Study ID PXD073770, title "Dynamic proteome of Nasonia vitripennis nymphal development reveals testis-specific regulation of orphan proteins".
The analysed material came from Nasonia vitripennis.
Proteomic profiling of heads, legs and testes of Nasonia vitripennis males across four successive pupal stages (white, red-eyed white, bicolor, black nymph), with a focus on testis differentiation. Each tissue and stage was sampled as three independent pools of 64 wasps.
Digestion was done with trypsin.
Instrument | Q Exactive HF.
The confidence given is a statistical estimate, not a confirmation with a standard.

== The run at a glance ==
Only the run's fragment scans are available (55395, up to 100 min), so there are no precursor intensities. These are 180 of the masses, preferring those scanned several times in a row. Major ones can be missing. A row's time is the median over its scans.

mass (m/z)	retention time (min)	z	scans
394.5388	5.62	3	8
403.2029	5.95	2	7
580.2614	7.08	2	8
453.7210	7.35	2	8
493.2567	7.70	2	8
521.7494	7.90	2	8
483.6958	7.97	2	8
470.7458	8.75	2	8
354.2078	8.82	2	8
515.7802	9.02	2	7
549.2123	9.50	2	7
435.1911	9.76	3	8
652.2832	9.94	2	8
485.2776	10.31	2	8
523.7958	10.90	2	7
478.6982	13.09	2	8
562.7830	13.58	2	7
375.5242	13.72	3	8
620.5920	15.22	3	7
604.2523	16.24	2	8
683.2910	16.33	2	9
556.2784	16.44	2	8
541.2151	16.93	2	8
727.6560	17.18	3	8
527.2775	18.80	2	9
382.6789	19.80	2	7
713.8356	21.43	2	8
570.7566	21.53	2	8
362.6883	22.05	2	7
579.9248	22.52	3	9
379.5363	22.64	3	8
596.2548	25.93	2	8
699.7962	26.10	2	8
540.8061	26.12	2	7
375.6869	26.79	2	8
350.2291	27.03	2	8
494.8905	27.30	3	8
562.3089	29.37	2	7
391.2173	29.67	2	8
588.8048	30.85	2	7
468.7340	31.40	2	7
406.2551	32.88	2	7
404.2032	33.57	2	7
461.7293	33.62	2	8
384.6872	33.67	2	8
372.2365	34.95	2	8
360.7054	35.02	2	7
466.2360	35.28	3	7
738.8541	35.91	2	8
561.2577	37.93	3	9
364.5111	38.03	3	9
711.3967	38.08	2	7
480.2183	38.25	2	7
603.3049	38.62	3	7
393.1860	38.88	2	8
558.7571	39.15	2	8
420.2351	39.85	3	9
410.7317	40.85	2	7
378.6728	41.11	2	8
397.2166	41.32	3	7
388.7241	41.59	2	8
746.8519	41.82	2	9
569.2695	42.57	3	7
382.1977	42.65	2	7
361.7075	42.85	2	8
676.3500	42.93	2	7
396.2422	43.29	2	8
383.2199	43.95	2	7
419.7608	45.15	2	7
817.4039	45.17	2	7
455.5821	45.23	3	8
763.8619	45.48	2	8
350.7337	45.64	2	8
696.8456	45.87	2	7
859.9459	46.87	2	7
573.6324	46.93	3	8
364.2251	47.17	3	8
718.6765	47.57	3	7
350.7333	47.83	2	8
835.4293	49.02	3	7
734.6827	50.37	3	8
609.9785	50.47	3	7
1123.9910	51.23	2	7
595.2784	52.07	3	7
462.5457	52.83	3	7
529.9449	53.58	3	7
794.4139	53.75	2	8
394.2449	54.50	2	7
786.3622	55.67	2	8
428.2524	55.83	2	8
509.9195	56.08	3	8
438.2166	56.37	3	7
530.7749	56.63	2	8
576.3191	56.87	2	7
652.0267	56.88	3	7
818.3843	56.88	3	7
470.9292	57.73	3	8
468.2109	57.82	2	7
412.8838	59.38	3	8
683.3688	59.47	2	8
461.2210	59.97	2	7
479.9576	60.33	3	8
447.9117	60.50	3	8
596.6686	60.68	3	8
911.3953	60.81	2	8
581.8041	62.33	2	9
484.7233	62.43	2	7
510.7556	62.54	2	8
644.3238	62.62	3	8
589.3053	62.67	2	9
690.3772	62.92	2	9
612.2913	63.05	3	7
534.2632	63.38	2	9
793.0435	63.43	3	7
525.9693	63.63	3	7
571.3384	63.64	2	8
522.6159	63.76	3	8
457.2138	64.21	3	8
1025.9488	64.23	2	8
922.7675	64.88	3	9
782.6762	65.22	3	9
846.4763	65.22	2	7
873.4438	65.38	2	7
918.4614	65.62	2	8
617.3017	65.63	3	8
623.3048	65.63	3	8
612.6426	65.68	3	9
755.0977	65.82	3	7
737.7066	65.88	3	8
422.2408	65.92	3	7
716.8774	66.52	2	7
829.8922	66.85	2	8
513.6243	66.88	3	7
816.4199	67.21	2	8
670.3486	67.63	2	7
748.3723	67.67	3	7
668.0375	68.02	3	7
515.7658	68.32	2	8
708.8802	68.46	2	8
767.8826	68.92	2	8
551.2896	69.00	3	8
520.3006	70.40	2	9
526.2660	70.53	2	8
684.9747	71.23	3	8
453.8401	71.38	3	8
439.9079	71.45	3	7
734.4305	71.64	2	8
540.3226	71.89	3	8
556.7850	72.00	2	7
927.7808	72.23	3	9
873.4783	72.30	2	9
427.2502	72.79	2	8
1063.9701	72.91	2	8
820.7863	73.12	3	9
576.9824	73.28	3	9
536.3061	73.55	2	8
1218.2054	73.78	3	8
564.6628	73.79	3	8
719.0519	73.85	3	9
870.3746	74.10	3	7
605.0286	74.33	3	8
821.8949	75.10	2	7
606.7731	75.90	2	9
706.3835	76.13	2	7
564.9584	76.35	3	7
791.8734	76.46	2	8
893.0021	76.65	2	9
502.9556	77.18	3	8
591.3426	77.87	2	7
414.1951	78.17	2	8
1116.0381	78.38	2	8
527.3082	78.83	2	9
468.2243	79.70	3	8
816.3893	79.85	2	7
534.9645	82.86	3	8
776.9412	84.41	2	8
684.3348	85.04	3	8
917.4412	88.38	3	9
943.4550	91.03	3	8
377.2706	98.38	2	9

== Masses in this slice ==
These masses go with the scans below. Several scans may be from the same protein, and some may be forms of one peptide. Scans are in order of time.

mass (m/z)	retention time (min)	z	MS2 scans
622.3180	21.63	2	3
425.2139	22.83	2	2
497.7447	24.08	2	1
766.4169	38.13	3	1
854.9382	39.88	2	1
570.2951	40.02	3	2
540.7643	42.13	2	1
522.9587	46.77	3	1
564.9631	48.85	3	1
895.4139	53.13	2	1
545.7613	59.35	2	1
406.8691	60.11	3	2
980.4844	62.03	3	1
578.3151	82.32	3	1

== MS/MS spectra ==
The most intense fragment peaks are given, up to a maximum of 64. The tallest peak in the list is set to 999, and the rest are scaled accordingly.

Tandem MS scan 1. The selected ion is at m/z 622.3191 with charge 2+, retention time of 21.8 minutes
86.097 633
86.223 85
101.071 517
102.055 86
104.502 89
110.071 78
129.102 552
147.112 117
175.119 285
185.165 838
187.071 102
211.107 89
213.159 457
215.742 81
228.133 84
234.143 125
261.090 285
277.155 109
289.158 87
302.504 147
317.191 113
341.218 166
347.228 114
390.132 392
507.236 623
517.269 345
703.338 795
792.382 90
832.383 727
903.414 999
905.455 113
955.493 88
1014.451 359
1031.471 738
Annotation: y1+ (175.119); y3+ (317.191); y5+ (517.269); y7+ (703.338); y8+ (832.383); y9+ (903.414); y10+ (1031.471); b2+ (213.159); b3+ (341.218); y10-NH3+ (1014.451); y10-H2O++ (507.236); a2+ (185.165); internal EG (187.071); internal VQ (228.133); imm(L/I) (86.097); imm(Q) (101.071); imm(E) (102.055)
Leading candidate: IVQAEGEAEAAR, probability 99%
Source protein: Prohibitin (A0A7M7Q587)

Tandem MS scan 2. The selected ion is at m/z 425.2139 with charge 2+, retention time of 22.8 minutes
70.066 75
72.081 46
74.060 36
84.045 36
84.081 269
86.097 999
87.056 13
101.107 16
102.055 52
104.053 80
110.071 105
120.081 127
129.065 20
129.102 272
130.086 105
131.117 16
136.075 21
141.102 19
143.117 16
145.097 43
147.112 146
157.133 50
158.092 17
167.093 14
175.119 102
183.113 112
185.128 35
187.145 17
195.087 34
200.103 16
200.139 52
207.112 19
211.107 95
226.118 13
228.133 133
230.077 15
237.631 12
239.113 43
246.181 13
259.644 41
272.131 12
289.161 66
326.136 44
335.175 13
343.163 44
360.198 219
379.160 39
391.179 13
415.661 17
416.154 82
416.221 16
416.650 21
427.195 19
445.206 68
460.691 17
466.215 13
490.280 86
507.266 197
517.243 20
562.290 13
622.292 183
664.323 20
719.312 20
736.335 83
Annotation: y1+ (175.119); y2+ (289.161); y3+ (360.198); y4+ (507.266); y5+ (622.292); y6+ (736.335); b2+ (228.133); b3+ (343.163); y1-NH3+ (158.092); y2-NH3+ (272.131); y6-NH3+ (719.312); b2-NH3+ (211.107); b3-NH3+ (326.136); a2+ (200.139); internal ND (230.077); imm(L/I) (86.097); imm(N) (87.056); imm(F) (120.081)
Leading candidate: LNDFANR, probability 99%
Source protein: Prohibitin (A0A7M7Q587)

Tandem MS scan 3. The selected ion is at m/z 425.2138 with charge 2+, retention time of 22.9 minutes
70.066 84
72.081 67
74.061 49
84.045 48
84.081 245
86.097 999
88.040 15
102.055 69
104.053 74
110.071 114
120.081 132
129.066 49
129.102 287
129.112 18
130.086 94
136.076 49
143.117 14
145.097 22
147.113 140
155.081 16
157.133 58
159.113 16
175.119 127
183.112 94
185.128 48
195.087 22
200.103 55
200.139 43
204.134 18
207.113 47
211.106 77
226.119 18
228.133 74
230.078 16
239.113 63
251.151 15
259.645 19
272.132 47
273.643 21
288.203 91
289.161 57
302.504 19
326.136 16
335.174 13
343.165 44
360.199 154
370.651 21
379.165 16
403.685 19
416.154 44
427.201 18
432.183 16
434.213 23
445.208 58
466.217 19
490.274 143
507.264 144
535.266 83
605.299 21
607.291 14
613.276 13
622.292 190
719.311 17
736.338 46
Same precursor as scan 2 and at about the same time. Recurring here: that scan's b2+, b3+, y1+, y2+, y3+, y4+, y5+ and y6+.
Annotation: y1+ (175.119); y2+ (289.161); y3+ (360.199); y4+ (507.264); y5+ (622.292); y6+ (736.338); b2+ (228.133); b3+ (343.165); y2-NH3+ (272.132); y6-NH3+ (719.311); b2-NH3+ (211.106); b3-NH3+ (326.136); a2+ (200.139); internal ND (230.078); imm(L/I) (86.097); imm(D) (88.040); imm(F) (120.081); imm(R) (129.112)
Leading candidate: LNDFANR, probability 99%
Source protein: Prohibitin (A0A7M7Q587)

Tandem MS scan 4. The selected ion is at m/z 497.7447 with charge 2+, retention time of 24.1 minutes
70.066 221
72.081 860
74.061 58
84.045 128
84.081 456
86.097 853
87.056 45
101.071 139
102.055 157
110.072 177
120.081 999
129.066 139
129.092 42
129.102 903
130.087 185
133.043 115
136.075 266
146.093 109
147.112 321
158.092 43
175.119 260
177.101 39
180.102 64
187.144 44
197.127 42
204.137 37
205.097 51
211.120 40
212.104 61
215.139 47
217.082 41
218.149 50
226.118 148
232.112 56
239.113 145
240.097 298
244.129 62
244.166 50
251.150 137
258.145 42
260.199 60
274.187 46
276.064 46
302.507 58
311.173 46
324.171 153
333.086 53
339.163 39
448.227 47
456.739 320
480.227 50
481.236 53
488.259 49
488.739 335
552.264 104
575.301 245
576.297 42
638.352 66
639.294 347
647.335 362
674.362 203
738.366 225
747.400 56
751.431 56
Annotation: y1+ (175.119); y2+ (274.187); y4+ (552.264); y5+ (639.294); y6+ (738.366); y1-NH3+ (158.092); y5-CH4SO+ (575.301); y6-CH4SO+ (674.362); b2-H2O+ (239.113); b2-NH3+ (240.097); b3-NH3+ (339.163); a1+ (101.071); precursor-H2O++ (488.739); imm(V) (72.081); imm(Q-NH3) (84.045)
Leading candidate: QQVSM(ox)MVR, probability 50%; or QQVSMM(ox)VR, probability 50%
The site of the modification is ambiguous.
Source protein: Prohibitin (A0A7M7Q587)

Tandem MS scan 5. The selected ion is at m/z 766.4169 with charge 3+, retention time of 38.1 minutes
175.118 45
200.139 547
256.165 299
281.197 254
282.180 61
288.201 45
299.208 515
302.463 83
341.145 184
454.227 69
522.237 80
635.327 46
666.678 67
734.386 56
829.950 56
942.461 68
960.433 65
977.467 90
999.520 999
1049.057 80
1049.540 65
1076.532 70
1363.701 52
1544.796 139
Annotation: none made
Leading candidate: unidentified

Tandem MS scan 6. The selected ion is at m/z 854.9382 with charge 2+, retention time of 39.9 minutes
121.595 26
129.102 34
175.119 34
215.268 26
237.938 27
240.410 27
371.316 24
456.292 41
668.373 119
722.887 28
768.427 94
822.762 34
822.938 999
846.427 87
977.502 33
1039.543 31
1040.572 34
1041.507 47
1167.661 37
Annotation: y1+ (175.119); y9+ (1041.507); b4+ (456.292); b6+ (668.373); b10+ (1040.572); y9-CH4SO+ (977.502); precursor-CH4SO++ (822.938); precursor-NH3++ (846.427)
Leading candidate: VLSRPDASTLPSM(ox)YR, probability 90%
Source protein: Prohibitin (A0A7M7Q587)

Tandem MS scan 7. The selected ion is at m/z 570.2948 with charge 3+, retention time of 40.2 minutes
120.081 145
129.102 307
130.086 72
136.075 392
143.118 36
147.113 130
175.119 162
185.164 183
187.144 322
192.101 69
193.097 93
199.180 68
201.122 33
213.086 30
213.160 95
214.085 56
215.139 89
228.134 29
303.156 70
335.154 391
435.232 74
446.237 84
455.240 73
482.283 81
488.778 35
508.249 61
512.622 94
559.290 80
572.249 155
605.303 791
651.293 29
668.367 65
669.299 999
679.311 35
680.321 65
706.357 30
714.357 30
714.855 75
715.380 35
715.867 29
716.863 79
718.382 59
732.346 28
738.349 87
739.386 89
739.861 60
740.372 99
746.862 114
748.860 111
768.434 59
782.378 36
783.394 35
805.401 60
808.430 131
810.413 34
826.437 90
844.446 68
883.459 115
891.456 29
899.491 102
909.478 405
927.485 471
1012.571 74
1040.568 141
The same neutral mass as scan 6, at another charge and at about the same time. Recurring here: scan 6's b6+, b10+ and y1+.
Annotation: y1+ (175.119); y4+ (572.249); y5+ (669.299); y5++ (335.154); y6+ (782.378); y13++ (748.860); y14++ (805.401); b2+ (213.160); b6+ (668.367); b8+ (826.437); b9+ (927.485); b10+ (1040.568); y4-CH4SO+ (508.249); y5-CH4SO+ (605.303); y5-H2O+ (651.293); y5-CH4SO++ (303.156); y6-CH4SO+ (718.382); y13-CH4SO++ (716.863); y13-H2O++ (739.861); b8-H2O+ (808.430); b9-H2O+ (909.478); b9-H2O++ (455.240); a2+ (185.164); a9+ (899.491); a10+ (1012.571); internal TL-CO (187.144); internal LS (201.122); internal PD (213.086); internal TL (215.139); imm(Y) (136.075)
Leading candidate: VLSRPDASTLPSM(ox)YR, probability 99%
Source protein: Prohibitin (A0A7M7Q587)

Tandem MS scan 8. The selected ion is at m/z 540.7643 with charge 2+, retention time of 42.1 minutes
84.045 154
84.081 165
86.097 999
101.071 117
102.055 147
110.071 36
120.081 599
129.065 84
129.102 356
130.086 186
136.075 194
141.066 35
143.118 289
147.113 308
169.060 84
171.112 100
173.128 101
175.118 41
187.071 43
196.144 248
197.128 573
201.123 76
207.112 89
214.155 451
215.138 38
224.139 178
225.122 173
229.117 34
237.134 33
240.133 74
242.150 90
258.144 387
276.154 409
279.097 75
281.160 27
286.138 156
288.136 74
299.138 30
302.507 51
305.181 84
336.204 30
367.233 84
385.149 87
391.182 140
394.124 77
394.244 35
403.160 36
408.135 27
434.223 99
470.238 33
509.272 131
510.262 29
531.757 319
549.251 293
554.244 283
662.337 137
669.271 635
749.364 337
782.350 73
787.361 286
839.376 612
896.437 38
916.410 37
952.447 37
Annotation: y1+ (147.113); y2+ (276.154); y3+ (391.182); y4+ (554.244); y5+ (669.271); y6+ (782.350); y7+ (839.376); b2+ (242.150); y1-H2O+ (129.102); y1-NH3+ (130.086); y2-H2O+ (258.144); b2-H2O+ (224.139); b2-NH3+ (225.122); b3-H2O+ (281.160); b4-H2O+ (394.244); b5-H2O+ (509.272); b7-H2O+ (787.361); b8-H2O+ (916.410); a1+ (101.071); a2+ (214.155); precursor-H2O++ (531.757); internal LG-CO (143.118); internal LG (171.112); internal LD-CO (201.123); internal LD (229.117); internal DY (279.097); internal GLD (286.138); internal DYD (394.124); imm(E-H2O) (84.045); imm(K-NH3) (84.081); imm(L/I) (86.097); imm(E) (102.055); imm(Y) (136.075)
Leading candidate: QLGLDYDEK, probability 99%
Source protein: Prohibitin (A0A7M7Q587)
Probable second peptide in the scan: EGFSLDEGTK [z=2] - b2+ (187.071); y3+ (305.181); y4+ (434.223); y5+ (549.251); y6+ (662.337); y7+ (749.364); y8+ (896.437)

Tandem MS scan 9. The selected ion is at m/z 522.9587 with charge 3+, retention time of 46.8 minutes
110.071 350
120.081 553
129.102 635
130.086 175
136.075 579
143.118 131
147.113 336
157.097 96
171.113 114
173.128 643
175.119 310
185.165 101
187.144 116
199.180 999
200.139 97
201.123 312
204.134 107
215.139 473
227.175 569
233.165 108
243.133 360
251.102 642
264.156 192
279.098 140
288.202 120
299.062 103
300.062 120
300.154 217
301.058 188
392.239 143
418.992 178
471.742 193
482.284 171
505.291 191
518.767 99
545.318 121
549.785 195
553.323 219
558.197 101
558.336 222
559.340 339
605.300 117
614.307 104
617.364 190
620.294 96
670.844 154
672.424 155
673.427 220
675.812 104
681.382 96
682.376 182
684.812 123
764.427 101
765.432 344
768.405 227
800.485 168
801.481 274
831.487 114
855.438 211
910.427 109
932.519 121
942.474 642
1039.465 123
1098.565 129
Annotation: y1+ (175.119); y2+ (288.202); y4+ (482.284); y5+ (553.323); y6+ (681.382); y7+ (768.405); y8+ (855.438); y9+ (942.474); y9++ (471.742); y11+ (1098.565); y11++ (549.785); y12++ (614.307); y13++ (670.844); b2+ (227.175); y12-H2O++ (605.300); a2+ (199.180); internal LEG (300.154); imm(H) (110.071)
Leading candidate: LLLEGVSSSQAGHLR, probability 99%
Source protein: Endophilin-A (A0A7M7QGZ1)

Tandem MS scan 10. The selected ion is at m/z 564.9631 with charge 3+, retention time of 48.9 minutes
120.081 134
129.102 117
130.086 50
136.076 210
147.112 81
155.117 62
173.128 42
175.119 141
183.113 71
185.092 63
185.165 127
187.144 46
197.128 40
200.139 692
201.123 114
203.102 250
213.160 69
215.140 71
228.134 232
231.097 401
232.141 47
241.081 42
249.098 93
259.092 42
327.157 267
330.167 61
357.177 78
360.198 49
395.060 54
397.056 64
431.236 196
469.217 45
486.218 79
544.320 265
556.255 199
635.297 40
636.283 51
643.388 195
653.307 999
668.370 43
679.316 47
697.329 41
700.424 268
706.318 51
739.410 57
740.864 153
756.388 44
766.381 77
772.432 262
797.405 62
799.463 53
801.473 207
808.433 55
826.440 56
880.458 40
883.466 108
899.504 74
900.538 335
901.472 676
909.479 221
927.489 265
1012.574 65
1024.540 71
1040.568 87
Against scan 6, this peptide measures about 15.99 Da lighter. Recurring here: that scan's b6+, b10+ and y1+.
Annotation: y1+ (175.119); y3+ (469.217); y4+ (556.255); y5+ (653.307); y5++ (327.157); y13++ (740.864); y14++ (797.405); b2+ (213.160); b6+ (668.370); b7+ (739.410); b8+ (826.440); b9+ (927.489); b10+ (1040.568); y5-H2O+ (635.297); y5-NH3+ (636.283); b8-H2O+ (808.433); b9-H2O+ (909.479); a2+ (185.165); a10+ (1012.574); imm(Y) (136.076)
Leading candidate: VLSRPDASTLPSMYR, probability 99%
Source protein: Prohibitin (A0A7M7Q587)
Probable second peptide in the scan: NIEEVIAQGR [z=2] - b2+ (228.134); y2+ (232.141); b3+ (357.177); y3+ (360.198); y4+ (431.236); b4+ (486.218); y5+ (544.320); y6+ (643.388); y7+ (772.432); y8+ (901.472)

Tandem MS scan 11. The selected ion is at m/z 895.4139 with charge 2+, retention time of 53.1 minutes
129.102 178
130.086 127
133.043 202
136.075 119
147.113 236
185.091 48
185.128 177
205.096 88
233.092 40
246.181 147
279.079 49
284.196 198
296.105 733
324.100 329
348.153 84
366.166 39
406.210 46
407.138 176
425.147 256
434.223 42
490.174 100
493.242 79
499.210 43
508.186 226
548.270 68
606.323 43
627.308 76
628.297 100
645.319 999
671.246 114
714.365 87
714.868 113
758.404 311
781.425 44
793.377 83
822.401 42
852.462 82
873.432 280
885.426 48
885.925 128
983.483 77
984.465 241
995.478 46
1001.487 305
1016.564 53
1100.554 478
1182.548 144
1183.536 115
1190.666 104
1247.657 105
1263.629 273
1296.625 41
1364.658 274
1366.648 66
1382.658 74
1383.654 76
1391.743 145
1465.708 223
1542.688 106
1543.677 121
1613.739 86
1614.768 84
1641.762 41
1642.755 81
Annotation: y1+ (147.113); y4+ (434.223); y5+ (548.270); y6+ (645.319); y7+ (758.404); y8+ (873.432); y9+ (1001.487); y10+ (1100.554); y11+ (1263.629); y12+ (1364.658); y13+ (1465.708); b2+ (324.100); b3+ (425.147); y1-H2O+ (129.102); y1-NH3+ (130.086); y6-H2O+ (627.308); y6-NH3+ (628.297); y9-H2O+ (983.483); y9-NH3+ (984.465); b3-H2O+ (407.138); b4-H2O+ (508.186); b5-H2O+ (671.246); a1+ (133.043); a2+ (296.105); internal YTT-H2O (348.153); internal YTT (366.166); internal PNGTE (499.210); imm(Y) (136.075)
Leading candidate: C(cam)YTTYVQDLPNGTEK selected as M+1, probability 90%
Source protein: Phosphotransferase (A0A7M7GI16)

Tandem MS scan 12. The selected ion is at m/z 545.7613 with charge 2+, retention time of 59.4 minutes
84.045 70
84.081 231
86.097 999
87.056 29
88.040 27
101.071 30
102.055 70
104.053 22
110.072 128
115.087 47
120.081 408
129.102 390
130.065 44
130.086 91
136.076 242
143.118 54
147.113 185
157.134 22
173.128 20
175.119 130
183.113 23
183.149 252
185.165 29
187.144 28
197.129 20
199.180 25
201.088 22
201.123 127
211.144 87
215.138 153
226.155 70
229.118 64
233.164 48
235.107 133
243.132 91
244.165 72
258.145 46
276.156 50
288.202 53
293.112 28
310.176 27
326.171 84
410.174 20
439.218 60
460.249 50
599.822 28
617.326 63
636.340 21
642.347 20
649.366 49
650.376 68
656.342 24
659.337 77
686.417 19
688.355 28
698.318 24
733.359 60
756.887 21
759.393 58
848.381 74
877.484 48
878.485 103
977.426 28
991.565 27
Annotation: y1+ (147.113); y2+ (276.156); y3+ (439.218); y5+ (733.359); y6+ (848.381); y7+ (977.426); b2+ (243.132); y1-H2O+ (129.102); y1-NH3+ (130.086); y2-H2O+ (258.145); a2+ (215.138); internal YE (293.112); imm(E-H2O) (84.045); imm(K-NH3) (84.081); imm(L/I) (86.097); imm(D) (88.040); imm(E) (102.055); imm(F) (120.081); imm(Y) (136.076)
Leading candidate: IEDFFYEK, probability 90%
Source protein: Endophilin-A (A0A7M7QGZ1)

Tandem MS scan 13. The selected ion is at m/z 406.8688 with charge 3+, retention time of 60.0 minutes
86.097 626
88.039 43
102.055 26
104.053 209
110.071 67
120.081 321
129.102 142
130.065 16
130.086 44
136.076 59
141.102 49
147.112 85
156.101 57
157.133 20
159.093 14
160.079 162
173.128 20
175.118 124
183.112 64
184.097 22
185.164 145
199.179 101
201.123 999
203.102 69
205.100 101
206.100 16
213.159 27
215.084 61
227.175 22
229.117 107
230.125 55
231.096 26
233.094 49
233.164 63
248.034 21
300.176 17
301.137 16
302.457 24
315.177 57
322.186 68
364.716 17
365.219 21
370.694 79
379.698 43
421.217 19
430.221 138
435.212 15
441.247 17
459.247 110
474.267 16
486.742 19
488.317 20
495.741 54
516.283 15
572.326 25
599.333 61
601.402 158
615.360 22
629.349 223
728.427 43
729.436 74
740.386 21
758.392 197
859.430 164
Annotation: y1+ (175.118); y2+ (322.186); y3+ (459.247); y3++ (230.125); y4+ (572.326); y5+ (629.349); y5++ (315.177); y6+ (758.392); y6++ (379.698); y7+ (859.430); y7++ (430.221); y8++ (495.741); b2+ (229.117); y6-H2O+ (740.386); y6-H2O++ (370.694); y7-H2O++ (421.217); y8-H2O++ (486.742); a1+ (88.039); a2+ (201.123); internal TE-CO (203.102); internal MT-CO (205.100); internal MT-H2O (215.084); internal TE (231.096); internal MT (233.094); imm(L/I) (86.097); imm(E) (102.055); imm(M) (104.053); imm(H) (110.071); imm(F) (120.081)
Leading candidate: DIMTEGLHFR, probability 99%
Source protein: Prohibitin (A0A7M7Q587)

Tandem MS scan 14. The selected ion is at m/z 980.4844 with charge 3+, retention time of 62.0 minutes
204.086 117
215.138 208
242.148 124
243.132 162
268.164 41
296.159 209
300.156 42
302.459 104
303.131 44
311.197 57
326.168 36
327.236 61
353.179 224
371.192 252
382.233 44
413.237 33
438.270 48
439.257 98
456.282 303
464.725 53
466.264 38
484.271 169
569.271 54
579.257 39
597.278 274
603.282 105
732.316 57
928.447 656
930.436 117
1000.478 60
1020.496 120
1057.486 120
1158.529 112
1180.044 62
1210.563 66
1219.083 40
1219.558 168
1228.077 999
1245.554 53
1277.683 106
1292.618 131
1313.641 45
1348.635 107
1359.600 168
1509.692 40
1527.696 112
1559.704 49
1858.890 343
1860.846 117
Annotation: y5+ (603.282); y6+ (732.316); y8+ (928.447); y8++ (464.725); y9+ (1057.486); y10+ (1158.529); y11+ (1245.554); y12+ (1359.600); y14+ (1559.704); y17+ (1858.890); y23++ (1228.077); y26++ (1348.635); b2+ (243.132); b4+ (371.192); b5+ (484.271); y23-H2O++ (1219.083); y23-NH3++ (1219.558); b3-H2O+ (296.159); b4-H2O+ (353.179); b5-H2O+ (466.264); a2+ (215.138); a5+ (456.282); internal LAG (242.148); internal GLP (268.164); internal PTT (300.156); internal EPV (326.168); internal PGASFH (597.278)
Leading candidate: ELAGLPGASFHPTTSINSTEPVENGQER selected as M+1, probability 90%
Source protein: Endophilin-A (A0A7M7QGZ1)

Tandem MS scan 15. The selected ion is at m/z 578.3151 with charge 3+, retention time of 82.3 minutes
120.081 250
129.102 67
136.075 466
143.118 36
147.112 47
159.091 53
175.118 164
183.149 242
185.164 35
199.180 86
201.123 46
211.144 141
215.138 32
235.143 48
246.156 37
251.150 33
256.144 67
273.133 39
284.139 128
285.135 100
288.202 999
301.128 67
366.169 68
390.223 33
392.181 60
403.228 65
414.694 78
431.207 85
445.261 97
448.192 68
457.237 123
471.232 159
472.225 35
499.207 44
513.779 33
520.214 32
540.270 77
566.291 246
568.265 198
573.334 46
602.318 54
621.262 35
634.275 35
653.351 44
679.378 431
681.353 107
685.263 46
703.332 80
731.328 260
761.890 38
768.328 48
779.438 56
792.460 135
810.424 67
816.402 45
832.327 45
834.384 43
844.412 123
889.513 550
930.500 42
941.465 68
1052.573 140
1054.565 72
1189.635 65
Annotation: y1+ (175.118); y2+ (288.202); y3+ (403.228); y4+ (566.291); y5+ (679.378); y6+ (792.460); y7+ (889.513); y7++ (445.261); y8+ (1052.573); y9+ (1189.635); y11++ (761.890); y12++ (810.424); b2+ (211.144); b5+ (681.353); b6+ (844.412); b7+ (941.465); b7++ (471.232); a2+ (183.149); a5+ (653.351); internal PW-CO (256.144); internal HY-CO (273.133); internal PW (284.139); internal FH (285.135); internal HY (301.128); internal IYD (392.181); internal PWF (431.207); internal PWFH (568.265); internal PIIYD (602.318); internal WFHY (634.275); internal PWFHY (731.328); imm(F) (120.081); imm(Y) (136.075); imm(W) (159.091)
Leading candidate: IPWFHYPIIYDIR, probability 90%
Source protein: Prohibitin (A0A7M7Q587)

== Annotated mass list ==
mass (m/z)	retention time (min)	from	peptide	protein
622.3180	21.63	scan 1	IVQAEGEAEAAR	Prohibitin (A0A7M7Q587)
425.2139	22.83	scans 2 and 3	LNDFANR	Prohibitin (A0A7M7Q587)
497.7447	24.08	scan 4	QQVSM(ox)MVR (site uncertain)	Prohibitin (A0A7M7Q587)
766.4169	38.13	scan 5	not assigned	-
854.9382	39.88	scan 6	VLSRPDASTLPSM(ox)YR	Prohibitin (A0A7M7Q587)
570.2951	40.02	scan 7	VLSRPDASTLPSM(ox)YR	Prohibitin (A0A7M7Q587)
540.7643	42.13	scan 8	QLGLDYDEK	Prohibitin (A0A7M7Q587)
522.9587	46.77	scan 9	LLLEGVSSSQAGHLR	Endophilin-A (A0A7M7QGZ1)
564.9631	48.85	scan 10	VLSRPDASTLPSMYR	Prohibitin (A0A7M7Q587)
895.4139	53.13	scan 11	C(cam)YTTYVQDLPNGTEK selected as M+1	Phosphotransferase (A0A7M7GI16)
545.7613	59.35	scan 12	IEDFFYEK	Endophilin-A (A0A7M7QGZ1)
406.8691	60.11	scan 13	DIMTEGLHFR	Prohibitin (A0A7M7Q587)
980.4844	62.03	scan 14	ELAGLPGASFHPTTSINSTEPVENGQER selected as M+1	Endophilin-A (A0A7M7QGZ1)
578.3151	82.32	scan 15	IPWFHYPIIYDIR	Prohibitin (A0A7M7Q587)

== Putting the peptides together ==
- Scans 1, 2, 3, 4, 6, 7, 8, 10, 13 and 15: 7 peptides of Prohibitin (A0A7M7Q587). These scans cover residues 6-12, 62-84, 108-131, 158-165 and 225-236 of its 298 residues.
- Scans 9, 12 and 14: 3 peptides of Endophilin-A (A0A7M7QGZ1). These scans cover residues 72-79, 208-222 and 248-275 of its 332 residues.